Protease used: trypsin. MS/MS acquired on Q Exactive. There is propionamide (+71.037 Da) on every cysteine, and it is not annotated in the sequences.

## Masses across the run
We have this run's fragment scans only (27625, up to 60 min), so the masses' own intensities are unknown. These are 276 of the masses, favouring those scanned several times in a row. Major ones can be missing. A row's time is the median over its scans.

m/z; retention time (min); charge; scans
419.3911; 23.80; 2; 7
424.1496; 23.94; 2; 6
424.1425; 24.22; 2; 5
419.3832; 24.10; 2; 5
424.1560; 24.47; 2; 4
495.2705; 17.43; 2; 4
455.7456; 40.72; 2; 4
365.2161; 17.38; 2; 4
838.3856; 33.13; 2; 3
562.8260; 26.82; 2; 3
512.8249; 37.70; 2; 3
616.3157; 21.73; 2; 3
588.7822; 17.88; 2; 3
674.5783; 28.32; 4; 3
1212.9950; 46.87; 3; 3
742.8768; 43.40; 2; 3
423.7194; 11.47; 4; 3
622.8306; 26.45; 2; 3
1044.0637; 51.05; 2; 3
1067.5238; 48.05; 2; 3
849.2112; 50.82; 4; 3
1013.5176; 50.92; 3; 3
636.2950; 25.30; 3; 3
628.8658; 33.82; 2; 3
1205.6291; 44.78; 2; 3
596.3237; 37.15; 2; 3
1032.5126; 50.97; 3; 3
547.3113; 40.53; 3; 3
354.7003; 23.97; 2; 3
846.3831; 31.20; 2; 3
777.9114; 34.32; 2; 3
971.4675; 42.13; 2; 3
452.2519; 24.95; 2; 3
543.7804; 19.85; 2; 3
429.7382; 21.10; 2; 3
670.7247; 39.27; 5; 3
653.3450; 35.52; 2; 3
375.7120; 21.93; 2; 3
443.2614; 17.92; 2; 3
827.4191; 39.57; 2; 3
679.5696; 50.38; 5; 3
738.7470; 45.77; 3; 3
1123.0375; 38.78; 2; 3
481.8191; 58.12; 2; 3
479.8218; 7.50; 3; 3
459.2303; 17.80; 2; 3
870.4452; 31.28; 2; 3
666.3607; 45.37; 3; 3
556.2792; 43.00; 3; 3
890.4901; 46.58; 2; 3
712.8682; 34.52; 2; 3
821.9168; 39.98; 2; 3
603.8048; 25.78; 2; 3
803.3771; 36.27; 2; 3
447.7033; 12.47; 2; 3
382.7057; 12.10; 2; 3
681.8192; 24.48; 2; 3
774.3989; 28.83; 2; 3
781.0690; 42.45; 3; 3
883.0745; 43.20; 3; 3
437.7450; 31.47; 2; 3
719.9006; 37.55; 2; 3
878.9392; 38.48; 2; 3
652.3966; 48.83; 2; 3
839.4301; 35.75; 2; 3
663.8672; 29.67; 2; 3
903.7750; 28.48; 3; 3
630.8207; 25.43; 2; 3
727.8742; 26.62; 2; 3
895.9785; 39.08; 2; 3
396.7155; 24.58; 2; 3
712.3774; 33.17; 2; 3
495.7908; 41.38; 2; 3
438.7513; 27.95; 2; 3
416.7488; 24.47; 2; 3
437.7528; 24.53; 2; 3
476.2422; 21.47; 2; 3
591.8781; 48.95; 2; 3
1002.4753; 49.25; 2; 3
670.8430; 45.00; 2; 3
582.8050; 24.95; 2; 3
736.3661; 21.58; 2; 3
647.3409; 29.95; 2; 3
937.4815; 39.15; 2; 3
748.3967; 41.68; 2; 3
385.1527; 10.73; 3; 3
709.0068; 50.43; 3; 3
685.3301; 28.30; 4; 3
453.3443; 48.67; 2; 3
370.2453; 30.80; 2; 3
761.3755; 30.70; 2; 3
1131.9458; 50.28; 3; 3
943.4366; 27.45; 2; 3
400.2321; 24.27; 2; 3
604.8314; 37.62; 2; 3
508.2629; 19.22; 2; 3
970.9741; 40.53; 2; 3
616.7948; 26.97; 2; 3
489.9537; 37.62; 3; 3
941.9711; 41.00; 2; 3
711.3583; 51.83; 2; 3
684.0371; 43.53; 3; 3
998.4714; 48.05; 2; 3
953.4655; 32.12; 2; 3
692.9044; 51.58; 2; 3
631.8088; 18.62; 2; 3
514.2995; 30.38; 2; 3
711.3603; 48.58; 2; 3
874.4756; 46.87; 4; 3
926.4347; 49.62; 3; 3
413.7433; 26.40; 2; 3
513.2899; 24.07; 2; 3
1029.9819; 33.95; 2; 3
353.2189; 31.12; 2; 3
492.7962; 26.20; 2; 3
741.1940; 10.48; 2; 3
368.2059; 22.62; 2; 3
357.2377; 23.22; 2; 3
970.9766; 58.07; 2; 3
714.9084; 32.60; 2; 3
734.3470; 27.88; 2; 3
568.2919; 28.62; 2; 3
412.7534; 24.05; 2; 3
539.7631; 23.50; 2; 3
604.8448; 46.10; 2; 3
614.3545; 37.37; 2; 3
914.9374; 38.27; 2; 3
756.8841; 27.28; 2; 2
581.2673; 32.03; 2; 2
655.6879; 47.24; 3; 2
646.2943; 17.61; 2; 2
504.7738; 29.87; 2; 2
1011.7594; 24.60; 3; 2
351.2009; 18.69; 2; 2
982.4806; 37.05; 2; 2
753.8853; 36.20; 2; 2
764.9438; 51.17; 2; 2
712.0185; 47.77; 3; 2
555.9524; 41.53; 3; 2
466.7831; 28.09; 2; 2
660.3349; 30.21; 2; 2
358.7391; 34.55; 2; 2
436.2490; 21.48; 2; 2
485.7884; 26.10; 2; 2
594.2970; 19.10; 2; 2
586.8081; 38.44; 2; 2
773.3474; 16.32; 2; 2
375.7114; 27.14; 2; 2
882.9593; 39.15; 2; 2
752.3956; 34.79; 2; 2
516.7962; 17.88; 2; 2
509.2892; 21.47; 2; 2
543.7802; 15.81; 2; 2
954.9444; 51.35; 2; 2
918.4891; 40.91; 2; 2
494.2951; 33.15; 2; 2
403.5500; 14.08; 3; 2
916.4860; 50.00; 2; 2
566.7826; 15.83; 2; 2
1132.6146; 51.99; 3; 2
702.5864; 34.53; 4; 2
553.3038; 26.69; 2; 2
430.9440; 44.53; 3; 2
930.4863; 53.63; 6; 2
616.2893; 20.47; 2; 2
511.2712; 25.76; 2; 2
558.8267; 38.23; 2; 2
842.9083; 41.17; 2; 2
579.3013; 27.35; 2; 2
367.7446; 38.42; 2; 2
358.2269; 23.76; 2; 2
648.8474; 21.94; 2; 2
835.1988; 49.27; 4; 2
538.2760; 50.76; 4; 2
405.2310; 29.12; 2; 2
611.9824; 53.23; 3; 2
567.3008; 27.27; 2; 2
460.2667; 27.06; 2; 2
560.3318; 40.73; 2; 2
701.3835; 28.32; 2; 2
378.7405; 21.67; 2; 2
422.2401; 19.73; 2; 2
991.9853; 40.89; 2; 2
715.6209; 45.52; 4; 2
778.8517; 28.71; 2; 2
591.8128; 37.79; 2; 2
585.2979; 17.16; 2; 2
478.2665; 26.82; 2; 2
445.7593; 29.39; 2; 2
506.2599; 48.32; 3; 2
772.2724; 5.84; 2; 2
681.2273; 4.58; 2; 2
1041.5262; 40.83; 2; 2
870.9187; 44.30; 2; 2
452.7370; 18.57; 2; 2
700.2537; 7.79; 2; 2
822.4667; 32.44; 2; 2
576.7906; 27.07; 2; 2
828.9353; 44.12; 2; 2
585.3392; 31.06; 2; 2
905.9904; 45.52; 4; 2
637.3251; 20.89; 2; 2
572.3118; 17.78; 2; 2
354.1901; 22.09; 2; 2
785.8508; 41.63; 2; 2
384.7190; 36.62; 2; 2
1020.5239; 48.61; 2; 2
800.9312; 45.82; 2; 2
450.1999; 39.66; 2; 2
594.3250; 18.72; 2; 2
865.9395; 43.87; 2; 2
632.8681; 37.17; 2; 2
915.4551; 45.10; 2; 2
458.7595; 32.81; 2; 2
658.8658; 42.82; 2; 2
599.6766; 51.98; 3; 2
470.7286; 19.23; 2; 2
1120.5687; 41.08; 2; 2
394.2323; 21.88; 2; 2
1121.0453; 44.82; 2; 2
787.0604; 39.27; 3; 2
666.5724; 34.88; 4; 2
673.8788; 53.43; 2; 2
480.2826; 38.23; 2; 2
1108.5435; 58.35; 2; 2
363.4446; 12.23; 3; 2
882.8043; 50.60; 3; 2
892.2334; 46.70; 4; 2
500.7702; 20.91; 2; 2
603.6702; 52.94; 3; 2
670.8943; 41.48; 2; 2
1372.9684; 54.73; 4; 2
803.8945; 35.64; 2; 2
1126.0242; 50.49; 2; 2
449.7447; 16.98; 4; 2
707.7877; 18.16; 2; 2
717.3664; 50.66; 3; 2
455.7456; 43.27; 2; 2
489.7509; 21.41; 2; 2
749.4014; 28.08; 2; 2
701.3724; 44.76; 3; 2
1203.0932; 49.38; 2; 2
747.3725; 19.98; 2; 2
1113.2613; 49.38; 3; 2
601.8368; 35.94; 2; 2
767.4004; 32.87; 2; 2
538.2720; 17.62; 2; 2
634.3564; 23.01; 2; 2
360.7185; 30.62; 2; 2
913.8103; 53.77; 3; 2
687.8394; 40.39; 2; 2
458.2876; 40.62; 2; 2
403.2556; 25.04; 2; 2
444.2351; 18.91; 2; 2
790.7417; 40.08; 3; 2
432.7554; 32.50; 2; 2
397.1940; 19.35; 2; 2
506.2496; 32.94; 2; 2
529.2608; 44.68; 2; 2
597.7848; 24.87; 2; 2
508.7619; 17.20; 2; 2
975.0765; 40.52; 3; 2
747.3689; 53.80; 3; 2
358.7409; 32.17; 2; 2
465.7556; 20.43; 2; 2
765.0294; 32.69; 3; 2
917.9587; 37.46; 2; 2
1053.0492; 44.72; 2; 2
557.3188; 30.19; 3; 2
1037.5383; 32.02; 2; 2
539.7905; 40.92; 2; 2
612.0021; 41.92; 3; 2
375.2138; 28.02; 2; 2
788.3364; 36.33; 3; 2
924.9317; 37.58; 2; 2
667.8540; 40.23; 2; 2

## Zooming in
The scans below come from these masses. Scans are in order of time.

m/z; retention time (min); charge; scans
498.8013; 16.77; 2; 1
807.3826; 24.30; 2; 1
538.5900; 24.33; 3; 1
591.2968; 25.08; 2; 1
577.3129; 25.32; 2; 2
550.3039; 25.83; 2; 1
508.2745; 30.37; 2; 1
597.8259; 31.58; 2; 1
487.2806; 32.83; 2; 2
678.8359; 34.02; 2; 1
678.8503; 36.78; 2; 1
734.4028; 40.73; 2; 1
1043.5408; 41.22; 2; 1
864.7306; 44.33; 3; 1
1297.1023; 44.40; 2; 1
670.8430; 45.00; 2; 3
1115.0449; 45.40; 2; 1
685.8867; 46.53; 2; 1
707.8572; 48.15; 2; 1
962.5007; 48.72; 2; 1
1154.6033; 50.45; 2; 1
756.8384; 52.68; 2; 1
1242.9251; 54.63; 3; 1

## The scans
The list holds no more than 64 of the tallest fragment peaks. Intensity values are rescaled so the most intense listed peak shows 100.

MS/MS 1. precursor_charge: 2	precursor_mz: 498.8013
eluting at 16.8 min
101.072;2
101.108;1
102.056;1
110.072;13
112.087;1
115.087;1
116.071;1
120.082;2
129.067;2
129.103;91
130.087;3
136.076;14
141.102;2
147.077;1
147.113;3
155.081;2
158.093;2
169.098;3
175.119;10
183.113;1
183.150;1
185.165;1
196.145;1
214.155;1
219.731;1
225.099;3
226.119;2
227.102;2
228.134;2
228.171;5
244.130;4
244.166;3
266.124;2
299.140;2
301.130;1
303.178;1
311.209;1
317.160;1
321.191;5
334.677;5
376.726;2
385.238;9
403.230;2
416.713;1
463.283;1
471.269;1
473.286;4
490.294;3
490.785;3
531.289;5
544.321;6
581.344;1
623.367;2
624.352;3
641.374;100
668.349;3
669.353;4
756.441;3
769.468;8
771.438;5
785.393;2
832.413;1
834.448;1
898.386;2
Leading candidate: AGVKPAGLGAR
Estimated confidence: 0.99
Also possible: none
Fragment assignments: 101.072 a2, 101.108 imm(K), 112.087 imm(R-NH3), 129.067 b2, 141.102 int. PA-CO, 158.093 y1-NH3, 169.098 int. PA, 175.119 y1, 226.119 int. PAG, 228.134 b3, 228.171 int. VK, 303.178 y3, 321.191 y7 2+, 376.726 y8-NH3 2+, 385.238 y8 2+, 403.230 b10-NH3 2+, 463.283 y10 2+, 473.286 y5, 544.321 y6, 581.344 b7, 624.352 y7-NH3, 641.374 y7, 769.468 y8

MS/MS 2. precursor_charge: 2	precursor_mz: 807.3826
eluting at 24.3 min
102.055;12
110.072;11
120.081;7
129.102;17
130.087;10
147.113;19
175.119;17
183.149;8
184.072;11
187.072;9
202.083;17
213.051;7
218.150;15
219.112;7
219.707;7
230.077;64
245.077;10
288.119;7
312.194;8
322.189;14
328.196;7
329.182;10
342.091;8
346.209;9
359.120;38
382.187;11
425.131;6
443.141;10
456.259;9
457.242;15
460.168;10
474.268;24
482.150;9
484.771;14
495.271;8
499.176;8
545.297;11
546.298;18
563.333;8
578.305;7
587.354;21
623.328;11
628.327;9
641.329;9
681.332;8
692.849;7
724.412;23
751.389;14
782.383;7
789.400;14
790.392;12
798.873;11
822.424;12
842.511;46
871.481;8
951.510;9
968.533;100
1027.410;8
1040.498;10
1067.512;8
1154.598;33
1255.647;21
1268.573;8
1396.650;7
Leading candidate: NDETGEPFHIQQAK
Estimated confidence: 0.99
Also possible: none
Fragment assignments: 102.055 imm(E), 110.072 imm(H), 120.081 imm(F), 129.102 y1-H2O, 130.087 y1-NH3, 147.113 y1, 187.072 int. GE, 202.083 a2, 213.051 b2-NH3, 218.150 y2, 230.077 b2, 245.077 int. DE, 288.119 int. ETG, 328.196 y3-H2O, 329.182 y3-NH3, 342.091 b3-NH3, 346.209 y3, 359.120 b3, 382.187 int. PFH, 443.141 b4-NH3, 456.259 y4-H2O, 457.242 y4-NH3, 460.168 b4, 474.268 y4, 484.771 y8 2+, 495.271 int. PFHI, 499.176 b5-H2O, 587.354 y5, 623.328 int. PFHIQ, 628.327 y11 2+, 692.849 y12 2+, 724.412 y6, 751.389 int. PFHIQQ, 798.873 prec-NH3 2+, 871.481 y7, 951.510 y8-NH3, 968.533 y8, 1027.410 b9, 1154.598 y10, 1255.647 y11

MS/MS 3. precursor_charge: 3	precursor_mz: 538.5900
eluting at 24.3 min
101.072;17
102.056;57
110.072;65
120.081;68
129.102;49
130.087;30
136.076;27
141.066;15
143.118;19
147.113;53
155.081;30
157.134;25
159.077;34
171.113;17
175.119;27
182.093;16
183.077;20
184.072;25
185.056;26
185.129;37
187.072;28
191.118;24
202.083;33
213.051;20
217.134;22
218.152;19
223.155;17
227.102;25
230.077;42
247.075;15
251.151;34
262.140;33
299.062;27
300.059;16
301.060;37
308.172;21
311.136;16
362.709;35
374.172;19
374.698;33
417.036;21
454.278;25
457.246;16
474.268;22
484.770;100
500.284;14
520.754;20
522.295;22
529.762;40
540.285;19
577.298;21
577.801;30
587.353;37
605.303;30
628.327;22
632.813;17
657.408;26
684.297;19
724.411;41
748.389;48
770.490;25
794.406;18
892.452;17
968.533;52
Same neutral mass as scan 2, in a different charge state and at about the same time. The peaks in common include that scan's y1, y2, y4, y5, y6, y8, y8 2+ and y11 2+.
Leading candidate: NDETGEPFHIQQAK
Estimated confidence: 0.99
Also possible: none
Fragment assignments: 101.072 imm(Q), 102.056 imm(E), 110.072 imm(H), 120.081 imm(F), 129.102 y1-H2O, 130.087 y1-NH3, 147.113 y1, 202.083 a2, 213.051 b2-NH3, 218.152 y2, 230.077 b2, 362.709 y6 2+, 374.172 int. EPF, 457.246 y4-NH3, 474.268 y4, 484.770 y8 2+, 540.285 y9-H2O 2+, 577.801 y10 2+, 587.353 y5, 628.327 y11 2+, 724.411 y6, 968.533 y8

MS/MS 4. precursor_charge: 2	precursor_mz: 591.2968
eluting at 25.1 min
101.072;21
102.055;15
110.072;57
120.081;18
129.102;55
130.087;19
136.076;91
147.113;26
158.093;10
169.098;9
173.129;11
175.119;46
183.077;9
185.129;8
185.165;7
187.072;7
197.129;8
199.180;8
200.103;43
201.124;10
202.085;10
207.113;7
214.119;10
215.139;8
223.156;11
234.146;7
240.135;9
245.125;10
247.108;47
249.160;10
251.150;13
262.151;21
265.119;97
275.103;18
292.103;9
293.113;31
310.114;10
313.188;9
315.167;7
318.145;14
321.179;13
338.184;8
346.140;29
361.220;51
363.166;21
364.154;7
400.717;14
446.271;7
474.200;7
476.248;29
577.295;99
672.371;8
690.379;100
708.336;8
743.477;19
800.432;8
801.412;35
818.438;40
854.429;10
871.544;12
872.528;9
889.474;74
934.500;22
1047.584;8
Leading candidate: EYAQLTDVSR
Estimated confidence: 0.99
Also possible: none
Fragment assignments: 101.072 imm(Q), 102.055 a1, 136.076 imm(Y), 158.093 y1-NH3, 175.119 y1, 197.129 int. LT-H2O, 200.103 int. AQ, 215.139 int. LT, 245.125 y2-NH3, 262.151 y2, 265.119 a2, 275.103 b2-H2O, 293.113 b2, 313.188 int. AQL, 346.140 b3-H2O, 361.220 y3, 363.166 int. YAQ, 364.154 b3, 400.717 y7-H2O 2+, 474.200 b4-H2O, 476.248 y4, 577.295 y5, 672.371 y6-H2O, 690.379 y6, 800.432 y7-H2O, 801.412 y7-NH3, 818.438 y7, 889.474 y8

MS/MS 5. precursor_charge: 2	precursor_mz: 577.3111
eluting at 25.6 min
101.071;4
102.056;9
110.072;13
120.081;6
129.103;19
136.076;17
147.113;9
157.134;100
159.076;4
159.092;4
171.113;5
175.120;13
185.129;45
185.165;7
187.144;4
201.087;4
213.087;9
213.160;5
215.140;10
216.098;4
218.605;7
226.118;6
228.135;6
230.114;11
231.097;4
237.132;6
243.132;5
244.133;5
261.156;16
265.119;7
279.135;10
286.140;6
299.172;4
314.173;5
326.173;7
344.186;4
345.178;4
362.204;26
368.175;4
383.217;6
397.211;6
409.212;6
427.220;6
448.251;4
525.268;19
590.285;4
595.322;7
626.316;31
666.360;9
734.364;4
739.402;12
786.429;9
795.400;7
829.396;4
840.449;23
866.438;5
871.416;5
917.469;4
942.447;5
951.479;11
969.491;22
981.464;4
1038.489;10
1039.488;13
Leading candidate: ALETLTYTNK
Estimated confidence: 0.99
Also possible: none
Fragment assignments: 102.056 imm(E), 129.103 y1-H2O, 136.076 imm(Y), 147.113 y1, 157.134 a2, 185.129 b2, 187.144 int. TL-CO, 213.087 int. ET-H2O, 215.140 int. TL, 216.098 int. TN, 231.097 int. ET, 261.156 y2, 265.119 int. TY, 314.173 b3, 345.178 y3-NH3, 362.204 y3, 397.211 b4-H2O, 525.268 y4, 626.316 y5, 739.402 y6, 840.449 y7, 951.479 y8-H2O, 969.491 y8

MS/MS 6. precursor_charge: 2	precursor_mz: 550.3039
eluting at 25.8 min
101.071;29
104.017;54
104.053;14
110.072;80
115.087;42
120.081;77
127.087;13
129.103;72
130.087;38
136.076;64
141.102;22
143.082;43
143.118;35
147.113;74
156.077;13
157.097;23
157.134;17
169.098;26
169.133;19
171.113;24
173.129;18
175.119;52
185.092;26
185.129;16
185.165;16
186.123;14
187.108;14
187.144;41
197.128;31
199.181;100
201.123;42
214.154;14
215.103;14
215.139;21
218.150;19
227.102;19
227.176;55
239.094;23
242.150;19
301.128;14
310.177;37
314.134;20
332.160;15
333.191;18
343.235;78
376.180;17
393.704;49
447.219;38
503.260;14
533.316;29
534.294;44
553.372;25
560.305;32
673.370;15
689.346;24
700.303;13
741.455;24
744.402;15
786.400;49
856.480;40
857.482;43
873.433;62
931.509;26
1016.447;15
Leading candidate: LLSPEIANDK
Estimated confidence: 0.99
Also possible: none
Fragment assignments: 129.103 y1-H2O, 130.087 y1-NH3, 147.113 y1, 199.181 a2, 227.176 b2, 314.134 int. SPE, 376.180 y3, 393.704 y7 2+, 447.219 y4, 560.305 y5, 689.346 y6, 786.400 y7, 873.433 y8

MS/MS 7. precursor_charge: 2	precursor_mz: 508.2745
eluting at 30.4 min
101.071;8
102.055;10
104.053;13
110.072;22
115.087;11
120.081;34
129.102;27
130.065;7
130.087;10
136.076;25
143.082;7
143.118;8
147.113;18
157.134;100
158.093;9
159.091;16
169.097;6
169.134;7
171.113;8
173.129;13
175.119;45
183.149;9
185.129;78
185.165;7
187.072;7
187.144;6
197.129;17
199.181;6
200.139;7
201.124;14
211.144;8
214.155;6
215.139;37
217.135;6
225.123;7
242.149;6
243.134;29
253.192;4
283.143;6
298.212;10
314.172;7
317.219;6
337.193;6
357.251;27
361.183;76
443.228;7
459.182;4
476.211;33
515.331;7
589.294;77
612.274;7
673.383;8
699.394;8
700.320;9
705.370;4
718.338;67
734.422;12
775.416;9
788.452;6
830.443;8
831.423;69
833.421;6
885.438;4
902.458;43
Leading candidate: LALEIDGER
Estimated confidence: 0.99
Also possible: none
Fragment assignments: 102.055 imm(E), 157.134 a2, 158.093 y1-NH3, 175.119 y1, 185.129 b2, 187.072 int. GE, 215.139 int. LE-CO, 225.123 int. LE-H2O, 243.134 int. LE, 298.212 b3, 314.172 int. ALE, 361.183 y3, 459.182 y4-NH3, 476.211 y4, 589.294 y5, 700.320 y6-H2O, 718.338 y6, 831.423 y7, 885.438 y8-NH3, 902.458 y8

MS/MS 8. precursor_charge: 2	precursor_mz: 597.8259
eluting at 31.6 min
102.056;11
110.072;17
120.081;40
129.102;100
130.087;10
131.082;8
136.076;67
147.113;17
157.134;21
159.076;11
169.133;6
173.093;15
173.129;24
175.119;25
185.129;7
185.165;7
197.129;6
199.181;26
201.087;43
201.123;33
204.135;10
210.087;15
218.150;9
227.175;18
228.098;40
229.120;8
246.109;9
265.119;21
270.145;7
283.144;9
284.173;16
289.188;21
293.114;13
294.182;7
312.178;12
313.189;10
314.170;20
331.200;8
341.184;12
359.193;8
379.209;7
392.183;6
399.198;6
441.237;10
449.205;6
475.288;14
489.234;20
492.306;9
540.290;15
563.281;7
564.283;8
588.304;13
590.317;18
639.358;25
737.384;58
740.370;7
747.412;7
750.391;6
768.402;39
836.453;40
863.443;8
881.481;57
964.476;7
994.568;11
Leading candidate: ASSLVFDSVAAK
Estimated confidence: 0.99
Also possible: none
Fragment assignments: 120.081 imm(F), 129.102 y1-H2O, 130.087 y1-NH3, 131.082 a2, 147.113 y1, 159.076 b2, 201.123 y2-NH3, 218.150 y2, 228.098 b3-H2O, 246.109 b3, 289.188 y3, 331.200 a4, 341.184 b4-H2O, 359.193 b4, 449.205 int. VFDS, 475.288 y5, 590.317 y6, 737.384 y7, 836.453 y8

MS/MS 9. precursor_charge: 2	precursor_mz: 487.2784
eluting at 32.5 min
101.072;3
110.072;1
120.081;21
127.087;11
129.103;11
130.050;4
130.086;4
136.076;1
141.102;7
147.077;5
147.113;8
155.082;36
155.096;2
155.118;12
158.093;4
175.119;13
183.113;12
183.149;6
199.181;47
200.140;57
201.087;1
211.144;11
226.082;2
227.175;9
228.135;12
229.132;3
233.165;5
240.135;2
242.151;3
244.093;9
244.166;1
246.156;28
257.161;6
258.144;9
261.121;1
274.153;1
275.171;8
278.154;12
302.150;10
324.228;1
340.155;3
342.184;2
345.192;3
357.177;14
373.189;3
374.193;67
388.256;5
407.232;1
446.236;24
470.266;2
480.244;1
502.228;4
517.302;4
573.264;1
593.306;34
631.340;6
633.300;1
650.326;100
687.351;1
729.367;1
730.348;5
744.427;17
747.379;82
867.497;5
Leading candidate: LLPGFAEAR
Estimated confidence: 0.99
Also possible: none
Fragment assignments: 120.081 imm(F), 127.087 int. PG-CO, 155.082 int. PG, 158.093 y1-NH3, 175.119 y1, 183.149 int. LP-CO, 199.181 a2, 201.087 int. AE, 211.144 int. LP, 227.175 b2, 229.132 y2-NH3, 246.156 y2, 302.150 int. PGF, 324.228 b3, 373.189 int. PGFA, 374.193 y7 2+, 446.236 y4, 502.228 int. PGFAE, 573.264 int. PGFAEA, 593.306 y5, 633.300 y6-NH3, 650.326 y6, 729.367 y7-H2O, 730.348 y7-NH3, 747.379 y7

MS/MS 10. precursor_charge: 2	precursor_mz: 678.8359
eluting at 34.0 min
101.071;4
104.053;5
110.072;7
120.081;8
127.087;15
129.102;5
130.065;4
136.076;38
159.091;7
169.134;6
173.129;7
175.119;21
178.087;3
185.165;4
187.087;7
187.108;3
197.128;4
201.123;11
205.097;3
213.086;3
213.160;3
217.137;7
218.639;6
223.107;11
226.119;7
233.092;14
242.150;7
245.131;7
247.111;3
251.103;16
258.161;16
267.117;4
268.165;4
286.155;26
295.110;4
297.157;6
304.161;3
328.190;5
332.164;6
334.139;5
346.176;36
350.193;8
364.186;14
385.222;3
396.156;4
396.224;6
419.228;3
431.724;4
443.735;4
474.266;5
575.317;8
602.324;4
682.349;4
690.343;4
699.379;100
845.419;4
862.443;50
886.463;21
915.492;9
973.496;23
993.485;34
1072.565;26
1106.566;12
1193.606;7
Leading candidate: YSLMYPQAVER
Estimated confidence: 0.99
Also possible: none
Fragment assignments: 101.071 imm(Q), 104.053 imm(M), 136.076 imm(Y), 173.129 int. SL-CO, 175.119 y1, 201.123 int. SL, 217.137 int. LM-CO, 223.107 a2, 226.119 int. PQ, 233.092 b2-H2O, 245.131 int. LM, 251.103 b2, 267.117 int. MY-CO, 286.155 y2-H2O, 295.110 int. MY, 297.157 int. PQA, 304.161 y2, 332.164 int. SLM, 346.176 b3-H2O, 350.193 y6 2+, 364.186 b3, 385.222 y3-H2O, 396.224 int. PQAV, 431.724 y7 2+, 474.266 y4, 602.324 y5, 682.349 y6-NH3, 699.379 y6, 845.419 y7-NH3, 862.443 y7, 993.485 y8, 1106.566 y9, 1193.606 y10
Probable second peptide in the scan: VWVSPVDATVER (2+), giving 575.317 y5, 690.343 y6, 886.463 y8, 973.496 y9, 1072.565 y10

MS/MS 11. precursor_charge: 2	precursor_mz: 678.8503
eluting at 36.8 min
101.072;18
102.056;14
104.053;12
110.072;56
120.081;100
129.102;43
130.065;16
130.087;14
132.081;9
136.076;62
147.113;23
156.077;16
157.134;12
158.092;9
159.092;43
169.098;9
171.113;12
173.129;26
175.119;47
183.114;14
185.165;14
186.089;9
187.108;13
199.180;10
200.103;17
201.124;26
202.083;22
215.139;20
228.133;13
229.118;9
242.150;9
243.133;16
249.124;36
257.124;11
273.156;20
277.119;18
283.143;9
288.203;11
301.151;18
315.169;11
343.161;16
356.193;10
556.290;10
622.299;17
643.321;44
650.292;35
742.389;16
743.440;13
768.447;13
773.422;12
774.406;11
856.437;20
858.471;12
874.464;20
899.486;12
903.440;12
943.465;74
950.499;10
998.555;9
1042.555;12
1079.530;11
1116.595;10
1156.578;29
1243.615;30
Leading candidate: ISGGVSNVSFSFR
Estimated confidence: 0.99
Also possible: none
Fragment assignments: 120.081 imm(F), 158.092 y1-NH3, 173.129 a2, 175.119 y1, 183.114 b2-H2O, 201.124 b2, 202.083 int. SGG, 301.151 int. VSN, 315.169 b4, 556.290 y4, 643.321 y5, 742.389 y6, 856.437 y7, 943.465 y8, 1156.578 y11, 1243.615 y12

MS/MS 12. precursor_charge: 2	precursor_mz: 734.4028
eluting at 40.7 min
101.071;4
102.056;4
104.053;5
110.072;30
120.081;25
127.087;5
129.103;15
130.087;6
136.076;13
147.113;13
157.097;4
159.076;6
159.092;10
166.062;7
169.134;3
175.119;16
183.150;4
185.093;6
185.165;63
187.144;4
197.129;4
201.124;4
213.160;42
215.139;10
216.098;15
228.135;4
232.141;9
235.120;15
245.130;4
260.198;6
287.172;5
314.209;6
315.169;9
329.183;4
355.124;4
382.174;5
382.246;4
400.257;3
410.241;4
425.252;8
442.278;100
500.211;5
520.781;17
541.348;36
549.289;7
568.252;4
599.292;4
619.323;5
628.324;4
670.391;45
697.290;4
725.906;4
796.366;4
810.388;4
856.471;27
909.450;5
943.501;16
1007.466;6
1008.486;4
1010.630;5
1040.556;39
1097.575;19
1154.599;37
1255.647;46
Leading candidate: VLTGGPSWEVPLGR
Estimated confidence: 0.98
Also possible: none
Fragment assignments: 102.056 imm(E), 157.097 int. PS-CO, 159.076 int. TG, 159.092 imm(W), 169.134 int. VP-CO, 175.119 y1, 185.093 int. PS, 185.165 a2, 187.144 int. LT-CO, 197.129 int. VP, 213.160 b2, 215.139 int. LT, 216.098 int. TGG, 232.141 y2, 314.209 b3, 329.183 int. LTGG, 410.241 b5-H2O, 425.252 y4-NH3, 442.278 y4, 520.781 y9 2+, 541.348 y5, 549.289 y10 2+, 619.323 y12-H2O 2+, 628.324 y12 2+, 670.391 y6, 856.471 y7, 909.450 b9-H2O, 943.501 y8, 1040.556 y9, 1097.575 y10, 1154.599 y11, 1255.647 y12

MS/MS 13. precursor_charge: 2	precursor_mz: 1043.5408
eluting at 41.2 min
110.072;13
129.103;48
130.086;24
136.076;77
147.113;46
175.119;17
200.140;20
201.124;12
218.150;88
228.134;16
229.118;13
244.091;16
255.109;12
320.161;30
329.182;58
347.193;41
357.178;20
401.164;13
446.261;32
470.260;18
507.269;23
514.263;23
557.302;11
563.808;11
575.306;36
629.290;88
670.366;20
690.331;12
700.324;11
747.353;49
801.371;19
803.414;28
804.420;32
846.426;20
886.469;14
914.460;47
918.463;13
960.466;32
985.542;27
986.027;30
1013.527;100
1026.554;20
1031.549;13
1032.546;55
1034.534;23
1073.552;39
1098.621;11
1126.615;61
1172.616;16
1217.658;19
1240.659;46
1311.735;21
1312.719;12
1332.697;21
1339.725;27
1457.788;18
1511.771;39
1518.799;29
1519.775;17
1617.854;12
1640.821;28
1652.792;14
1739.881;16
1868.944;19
Leading candidate: DRIEDATLVLNVGDEVEAK
Estimated confidence: 0.99
Also possible: none
Fragment assignments: 129.103 y1-H2O, 130.086 y1-NH3, 147.113 y1, 200.140 y2-H2O, 201.124 y2-NH3, 218.150 y2, 228.134 int. LN, 229.118 int. EV, 255.109 b2-NH3, 329.182 y3-H2O, 347.193 y3, 446.261 y4, 507.269 b9 2+, 514.263 b4, 563.808 b10 2+, 575.306 y5, 629.290 b5, 670.366 b12 2+, 690.331 y6, 700.324 b6, 747.353 y7, 801.371 b7, 846.426 y8, 886.469 a8, 914.460 b8, 960.466 y9, 986.027 y18 2+, 1013.527 b9, 1034.534 prec-H2O 2+, 1073.552 y10, 1098.621 a10, 1126.615 b10, 1172.616 y11, 1240.659 b11, 1311.735 a12, 1339.725 b12, 1457.788 y14, 1511.771 b14, 1640.821 b15, 1739.881 b16

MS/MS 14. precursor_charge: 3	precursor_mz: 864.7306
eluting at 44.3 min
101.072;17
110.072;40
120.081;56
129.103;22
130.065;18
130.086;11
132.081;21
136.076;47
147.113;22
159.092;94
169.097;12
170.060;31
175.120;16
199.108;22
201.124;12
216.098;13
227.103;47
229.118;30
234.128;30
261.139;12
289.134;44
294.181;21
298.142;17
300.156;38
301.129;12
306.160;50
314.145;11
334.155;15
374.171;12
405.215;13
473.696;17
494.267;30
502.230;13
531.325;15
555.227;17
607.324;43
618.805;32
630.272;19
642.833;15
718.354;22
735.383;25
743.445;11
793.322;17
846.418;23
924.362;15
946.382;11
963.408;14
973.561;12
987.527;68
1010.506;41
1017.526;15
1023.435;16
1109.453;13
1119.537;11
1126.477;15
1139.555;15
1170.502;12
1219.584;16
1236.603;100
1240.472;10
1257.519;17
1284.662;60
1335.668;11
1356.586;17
Leading candidate: WFNTNYHYMVPEFQQGQQFK
Estimated confidence: 0.99
Also possible: none
Fragment assignments: 101.072 imm(Q), 110.072 imm(H), 120.081 imm(F), 129.103 y1-H2O, 130.086 y1-NH3, 136.076 imm(Y), 147.113 y1, 159.092 imm(W), 199.108 int. PE-CO, 216.098 int. NT, 227.103 int. PE, 294.181 y2, 301.129 int. YH, 306.160 a2, 314.145 int. QQG, 334.155 b2, 374.171 int. PEF, 405.215 y3-NH3, 473.696 b7-NH3 2+, 502.230 int. PEFQ, 555.227 b8-NH3 2+, 607.324 y5, 618.805 y10 2+, 718.354 y6-NH3, 735.383 y6, 846.418 y7-NH3, 946.382 b7-NH3, 963.408 b7, 1010.506 y8, 1109.453 b8-NH3, 1126.477 b8, 1139.555 y9, 1219.584 y10-NH3, 1236.603 y10, 1257.519 b9, 1335.668 y11, 1356.586 b10

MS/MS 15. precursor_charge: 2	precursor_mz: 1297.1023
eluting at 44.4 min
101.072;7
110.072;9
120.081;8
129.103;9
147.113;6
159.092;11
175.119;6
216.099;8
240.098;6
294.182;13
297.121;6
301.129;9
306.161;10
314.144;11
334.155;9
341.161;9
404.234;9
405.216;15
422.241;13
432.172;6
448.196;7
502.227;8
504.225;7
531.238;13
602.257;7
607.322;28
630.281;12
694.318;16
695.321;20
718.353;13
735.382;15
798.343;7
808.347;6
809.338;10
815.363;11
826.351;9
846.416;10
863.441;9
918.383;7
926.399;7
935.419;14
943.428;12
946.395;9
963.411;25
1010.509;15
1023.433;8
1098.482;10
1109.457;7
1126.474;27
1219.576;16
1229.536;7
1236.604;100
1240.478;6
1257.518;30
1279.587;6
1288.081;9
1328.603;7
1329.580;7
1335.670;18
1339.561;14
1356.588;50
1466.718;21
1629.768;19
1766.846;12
Leading candidate: WFNTNYHYMVPEFQQGQQFK via the M+1 peak
Estimated confidence: 0.99
Also possible: none
Fragment assignments: 101.072 imm(Q), 110.072 imm(H), 120.081 imm(F), 129.103 y1-H2O, 147.113 y1, 159.092 imm(W), 216.099 int. NT, 294.182 y2, 301.129 int. YH, 306.161 a2, 314.144 int. QQG, 334.155 b2, 405.216 y3-NH3, 422.241 y3, 432.172 int. HYM, 448.196 b3, 502.227 int. PEFQ, 531.238 b4-H2O, 607.322 y5, 718.353 y6-NH3, 735.382 y6, 808.347 b6-H2O, 809.338 b6-NH3, 826.351 b6, 846.416 y7-NH3, 863.441 y7, 935.419 a7, 946.395 b7-NH3, 963.411 b7, 1010.509 y8, 1098.482 a8, 1109.457 b8-NH3, 1126.474 b8, 1219.576 y10-NH3, 1236.604 y10, 1240.478 b9-NH3, 1257.518 b9, 1288.081 prec-NH3 2+, 1335.670 y11, 1339.561 b10-NH3, 1356.588 b10, 1466.718 y12, 1629.768 y13, 1766.846 y14

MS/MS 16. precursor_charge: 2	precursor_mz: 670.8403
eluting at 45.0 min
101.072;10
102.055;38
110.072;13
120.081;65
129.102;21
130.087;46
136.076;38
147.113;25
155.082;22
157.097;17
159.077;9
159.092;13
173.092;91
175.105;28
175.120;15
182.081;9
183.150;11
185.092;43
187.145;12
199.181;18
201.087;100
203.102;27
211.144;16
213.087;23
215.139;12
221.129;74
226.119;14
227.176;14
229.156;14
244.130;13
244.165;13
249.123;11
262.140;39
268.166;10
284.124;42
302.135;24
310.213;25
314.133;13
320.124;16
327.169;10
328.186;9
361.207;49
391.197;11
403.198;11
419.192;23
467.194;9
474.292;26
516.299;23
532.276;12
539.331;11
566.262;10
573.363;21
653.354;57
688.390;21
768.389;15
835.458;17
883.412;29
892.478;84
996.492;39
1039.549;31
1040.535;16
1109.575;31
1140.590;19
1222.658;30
Leading candidate: AETFGFDVIVDK
Estimated confidence: 0.99
Also possible: none
Fragment assignments: 102.055 imm(E), 120.081 imm(F), 129.102 y1-H2O, 130.087 y1-NH3, 147.113 y1, 173.092 a2, 201.087 b2, 221.129 int. TF-CO, 244.130 y2-H2O, 249.123 int. TF, 262.140 y2, 284.124 b3-H2O, 302.135 b3, 320.124 int. GFD, 328.186 int. DVI, 361.207 y3, 419.192 int. GFDV, 467.194 int. FGFD, 474.292 y4, 573.363 y5, 688.390 y6, 835.458 y7, 892.478 y8, 1039.549 y9, 1140.590 y10

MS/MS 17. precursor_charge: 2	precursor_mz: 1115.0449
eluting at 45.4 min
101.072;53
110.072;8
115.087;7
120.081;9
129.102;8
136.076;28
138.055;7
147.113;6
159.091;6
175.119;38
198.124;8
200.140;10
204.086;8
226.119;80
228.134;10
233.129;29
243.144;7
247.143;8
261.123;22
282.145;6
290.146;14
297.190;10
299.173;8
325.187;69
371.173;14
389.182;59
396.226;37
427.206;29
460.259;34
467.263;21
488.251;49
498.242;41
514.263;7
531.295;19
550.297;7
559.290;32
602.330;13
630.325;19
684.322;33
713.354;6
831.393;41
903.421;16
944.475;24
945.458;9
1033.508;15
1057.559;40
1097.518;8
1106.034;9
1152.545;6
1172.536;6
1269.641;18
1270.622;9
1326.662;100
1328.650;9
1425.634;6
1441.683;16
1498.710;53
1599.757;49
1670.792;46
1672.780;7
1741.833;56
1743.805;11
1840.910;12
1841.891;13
Leading candidate: YPQVAATGDGPDIIFWAHDR
Estimated confidence: 0.99
Also possible: none
Fragment assignments: 101.072 imm(Q), 110.072 imm(H), 120.081 imm(F), 136.076 imm(Y), 159.091 imm(W), 175.119 y1, 198.124 int. PQ-CO, 200.140 int. QV-CO, 226.119 int. PQ, 228.134 int. QV, 233.129 a2, 261.123 b2, 290.146 y2, 299.173 int. QVA, 325.187 int. PQV, 371.173 b3-H2O, 389.182 b3, 396.226 int. PQVA, 427.206 y3, 460.259 a4, 467.263 int. PQVAA, 488.251 b4, 498.242 y4, 531.295 a5, 559.290 b5, 602.330 a6, 630.325 b6, 684.322 y5, 831.393 y6, 903.421 b9, 944.475 y7, 1033.508 y19 2+, 1057.559 y8, 1106.034 prec-H2O 2+, 1269.641 y10, 1326.662 y11, 1441.683 y12, 1498.710 y13, 1599.757 y14, 1670.792 y15, 1741.833 y16, 1840.910 y17

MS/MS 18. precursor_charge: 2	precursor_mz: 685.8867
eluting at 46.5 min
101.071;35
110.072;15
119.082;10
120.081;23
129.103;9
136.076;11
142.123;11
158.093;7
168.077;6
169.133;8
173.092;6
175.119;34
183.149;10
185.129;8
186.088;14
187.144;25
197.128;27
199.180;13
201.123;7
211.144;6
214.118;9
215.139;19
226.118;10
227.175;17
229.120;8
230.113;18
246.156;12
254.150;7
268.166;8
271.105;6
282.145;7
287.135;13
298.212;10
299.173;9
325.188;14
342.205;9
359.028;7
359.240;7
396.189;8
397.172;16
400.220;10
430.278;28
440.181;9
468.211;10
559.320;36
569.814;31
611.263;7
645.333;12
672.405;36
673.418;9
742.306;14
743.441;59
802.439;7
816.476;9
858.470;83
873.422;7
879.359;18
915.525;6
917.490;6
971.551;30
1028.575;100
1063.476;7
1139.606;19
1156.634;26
Leading candidate: LTQGLDALEALAR
Estimated confidence: 0.99
Also possible: none
Fragment assignments: 101.071 imm(Q), 158.093 y1-NH3, 175.119 y1, 185.129 int. AL, 186.088 int. QG, 187.144 a2, 197.128 b2-H2O, 201.123 int. LD-CO, 215.139 b2, 229.120 int. LD, 230.113 int. TQ, 246.156 y2, 287.135 int. TQG, 299.173 int. QGL, 325.188 b3-H2O, 359.240 y3, 400.220 b4, 430.278 y4, 559.320 y5, 569.814 y11-H2O 2+, 672.405 y6, 743.441 y7, 858.470 y8, 971.551 y9, 1028.575 y10, 1139.606 y11-NH3, 1156.634 y11

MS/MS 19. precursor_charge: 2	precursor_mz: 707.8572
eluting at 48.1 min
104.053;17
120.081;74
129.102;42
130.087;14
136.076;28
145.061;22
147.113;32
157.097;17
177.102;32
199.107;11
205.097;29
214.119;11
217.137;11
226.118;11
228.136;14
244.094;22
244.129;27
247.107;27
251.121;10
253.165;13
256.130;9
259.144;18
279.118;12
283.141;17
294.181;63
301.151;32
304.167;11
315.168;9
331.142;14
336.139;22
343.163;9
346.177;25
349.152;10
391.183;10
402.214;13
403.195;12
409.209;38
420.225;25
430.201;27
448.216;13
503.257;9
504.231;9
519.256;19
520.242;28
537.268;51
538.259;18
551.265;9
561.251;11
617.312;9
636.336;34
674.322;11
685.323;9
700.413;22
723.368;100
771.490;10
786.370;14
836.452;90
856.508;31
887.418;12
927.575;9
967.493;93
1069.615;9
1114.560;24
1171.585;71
Leading candidate: SGVGFMLSVQDFK
Estimated confidence: 0.99
Also possible: none
Fragment assignments: 104.053 imm(M), 120.081 imm(F), 129.102 y1-H2O, 130.087 y1-NH3, 145.061 b2, 147.113 y1, 157.097 int. GV, 177.102 int. GF-CO, 205.097 int. GF, 214.119 int. GVG, 226.118 b3-H2O, 228.136 int. VQ, 244.094 int. QD, 244.129 b3, 251.121 int. FM-CO, 279.118 int. FM, 283.141 b4-H2O, 294.181 y2, 301.151 b4, 304.167 int. VGF, 315.168 int. SVQ, 336.139 int. GFM, 343.163 int. VQD, 409.209 y3, 420.225 a5, 448.216 b5, 519.256 y4-H2O, 520.242 y4-NH3, 537.268 y4, 561.251 b6-H2O, 636.336 y5, 723.368 y6, 836.452 y7, 967.493 y8, 1114.560 y9, 1171.585 y10
Probable second peptide in the scan: LRPYLGVGVNYTTFFDEK (3+), giving 391.183 y3, 685.323 y5, 700.413 b6, 786.370 y6, 856.508 b8, 887.418 y7, 1069.615 b10

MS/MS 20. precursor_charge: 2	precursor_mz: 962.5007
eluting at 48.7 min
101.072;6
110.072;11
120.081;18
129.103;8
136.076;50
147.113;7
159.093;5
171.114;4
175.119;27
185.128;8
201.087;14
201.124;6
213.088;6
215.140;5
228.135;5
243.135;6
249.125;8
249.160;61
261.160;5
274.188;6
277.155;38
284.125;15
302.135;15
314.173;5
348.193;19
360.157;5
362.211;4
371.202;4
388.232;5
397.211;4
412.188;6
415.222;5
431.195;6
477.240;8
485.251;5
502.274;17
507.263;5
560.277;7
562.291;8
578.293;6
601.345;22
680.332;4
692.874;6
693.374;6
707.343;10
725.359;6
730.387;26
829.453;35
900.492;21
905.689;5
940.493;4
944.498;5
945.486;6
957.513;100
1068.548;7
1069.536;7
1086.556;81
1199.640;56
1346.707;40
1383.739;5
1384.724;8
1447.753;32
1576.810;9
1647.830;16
Leading candidate: YIAETFLEGAVEVNNVR
Estimated confidence: 0.99
Also possible: none
Fragment assignments: 120.081 imm(F), 136.076 imm(Y), 171.114 int. AV, 175.119 y1, 185.128 int. IA, 201.087 int. AE, 215.140 int. LE-CO, 228.135 int. GAV, 243.135 int. LE, 249.125 int. TF, 249.160 a2, 261.160 int. FL, 274.188 y2, 277.155 b2, 284.125 int. AET-H2O, 302.135 int. AET, 314.173 int. IAE, 348.193 b3, 362.211 int. TFL, 371.202 y3-NH3, 388.232 y3, 415.222 int. IAET, 477.240 b4, 485.251 y4-NH3, 502.274 y4, 560.277 b5-H2O, 601.345 y5, 707.343 b6-H2O, 725.359 b6, 730.387 y6, 829.453 y7, 900.492 y8, 940.493 y9-NH3, 957.513 y9, 1068.548 y10-H2O, 1069.536 y10-NH3, 1086.556 y10, 1199.640 y11, 1346.707 y12, 1447.753 y13, 1576.810 y14, 1647.830 y15

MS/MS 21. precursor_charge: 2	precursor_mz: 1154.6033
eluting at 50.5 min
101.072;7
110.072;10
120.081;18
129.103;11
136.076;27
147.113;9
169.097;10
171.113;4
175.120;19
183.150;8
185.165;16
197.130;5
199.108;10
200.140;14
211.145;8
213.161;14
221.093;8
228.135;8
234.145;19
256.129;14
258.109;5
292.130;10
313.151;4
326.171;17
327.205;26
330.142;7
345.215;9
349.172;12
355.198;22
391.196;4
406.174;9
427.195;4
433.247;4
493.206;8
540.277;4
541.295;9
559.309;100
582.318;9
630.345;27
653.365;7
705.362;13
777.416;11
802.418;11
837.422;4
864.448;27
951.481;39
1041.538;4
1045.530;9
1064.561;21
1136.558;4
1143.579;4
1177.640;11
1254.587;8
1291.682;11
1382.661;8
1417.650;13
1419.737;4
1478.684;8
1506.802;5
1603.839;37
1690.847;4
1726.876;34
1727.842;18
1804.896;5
Leading candidate: no confident match

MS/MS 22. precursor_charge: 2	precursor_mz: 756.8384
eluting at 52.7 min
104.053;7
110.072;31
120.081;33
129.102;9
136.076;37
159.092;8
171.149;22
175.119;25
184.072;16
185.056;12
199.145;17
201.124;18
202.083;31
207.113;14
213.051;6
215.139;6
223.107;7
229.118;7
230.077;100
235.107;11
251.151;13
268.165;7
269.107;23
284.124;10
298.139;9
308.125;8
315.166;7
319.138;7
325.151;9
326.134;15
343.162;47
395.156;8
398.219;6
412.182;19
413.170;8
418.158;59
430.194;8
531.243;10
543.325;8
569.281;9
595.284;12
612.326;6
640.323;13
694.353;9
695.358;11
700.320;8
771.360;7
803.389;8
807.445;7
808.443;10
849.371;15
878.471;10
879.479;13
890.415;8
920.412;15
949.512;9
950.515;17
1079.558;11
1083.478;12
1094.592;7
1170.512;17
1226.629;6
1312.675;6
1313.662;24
Leading candidate: NDLSYAGNFLHMM
Estimated confidence: 0.99
Also possible: none
Fragment assignments: 104.053 imm(M), 110.072 imm(H), 120.081 imm(F), 136.076 imm(Y), 201.124 int. LS, 202.083 a2, 207.113 int. YA-CO, 213.051 b2-NH3, 229.118 int. DL, 230.077 b2, 235.107 int. YA, 251.151 int. LH, 269.107 int. HM, 315.166 a3, 319.138 int. GNF, 325.151 b3-H2O, 326.134 b3-NH3, 343.162 b3, 398.219 int. FLH, 412.182 b4-H2O, 413.170 b4-NH3, 418.158 y3, 430.194 b4, 531.243 y4, 849.371 y7, 920.412 y8, 1083.478 y9, 1170.512 y10

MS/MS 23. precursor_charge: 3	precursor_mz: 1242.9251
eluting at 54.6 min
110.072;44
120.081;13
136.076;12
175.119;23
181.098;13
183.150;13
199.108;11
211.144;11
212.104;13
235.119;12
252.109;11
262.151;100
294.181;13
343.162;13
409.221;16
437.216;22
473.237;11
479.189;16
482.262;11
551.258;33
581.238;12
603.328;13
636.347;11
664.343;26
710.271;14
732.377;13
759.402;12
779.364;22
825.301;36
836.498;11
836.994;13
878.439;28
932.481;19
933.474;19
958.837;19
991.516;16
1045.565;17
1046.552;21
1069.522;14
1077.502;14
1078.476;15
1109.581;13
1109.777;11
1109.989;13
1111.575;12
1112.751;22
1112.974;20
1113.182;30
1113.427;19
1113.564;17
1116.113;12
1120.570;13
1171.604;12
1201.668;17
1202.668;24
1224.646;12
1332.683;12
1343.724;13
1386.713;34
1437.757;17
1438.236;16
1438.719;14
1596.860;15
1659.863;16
Leading candidate: TSPTLWYCAADYHYQAGEPIPLVVMDEPSPFR via the M+2 peak
Estimated confidence: 0.60
Also possible: none
Fragment assignments: 110.072 imm(H), 120.081 imm(F), 136.076 imm(Y), 175.119 y1, 482.262 b5-H2O, 603.328 y5, 732.377 y6, 991.516 y18 2+, 1077.502 y9, 1386.713 y12, 1596.860 y14

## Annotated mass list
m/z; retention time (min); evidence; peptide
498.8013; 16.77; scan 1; AGVKPAGLGAR
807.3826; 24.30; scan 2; NDETGEPFHIQQAK
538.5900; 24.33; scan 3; NDETGEPFHIQQAK
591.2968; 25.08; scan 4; EYAQLTDVSR
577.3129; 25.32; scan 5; ALETLTYTNK
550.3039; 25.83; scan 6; LLSPEIANDK
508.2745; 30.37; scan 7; LALEIDGER
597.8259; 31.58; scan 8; ASSLVFDSVAAK
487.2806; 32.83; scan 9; LLPGFAEAR
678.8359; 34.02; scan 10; YSLMYPQAVER
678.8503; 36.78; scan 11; ISGGVSNVSFSFR
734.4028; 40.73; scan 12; VLTGGPSWEVPLGR
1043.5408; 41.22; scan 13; DRIEDATLVLNVGDEVEAK
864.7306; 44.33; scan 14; WFNTNYHYMVPEFQQGQQFK
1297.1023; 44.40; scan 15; WFNTNYHYMVPEFQQGQQFK via the M+1 peak
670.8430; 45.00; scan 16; AETFGFDVIVDK
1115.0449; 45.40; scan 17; YPQVAATGDGPDIIFWAHDR
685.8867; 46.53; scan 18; LTQGLDALEALAR
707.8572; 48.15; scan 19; SGVGFMLSVQDFK
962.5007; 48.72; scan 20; YIAETFLEGAVEVNNVR
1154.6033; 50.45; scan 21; unknown
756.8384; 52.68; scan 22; NDLSYAGNFLHMM
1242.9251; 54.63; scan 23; TSPTLWYCAADYHYQAGEPIPLVVMDEPSPFR via the M+2 peak (uncertain)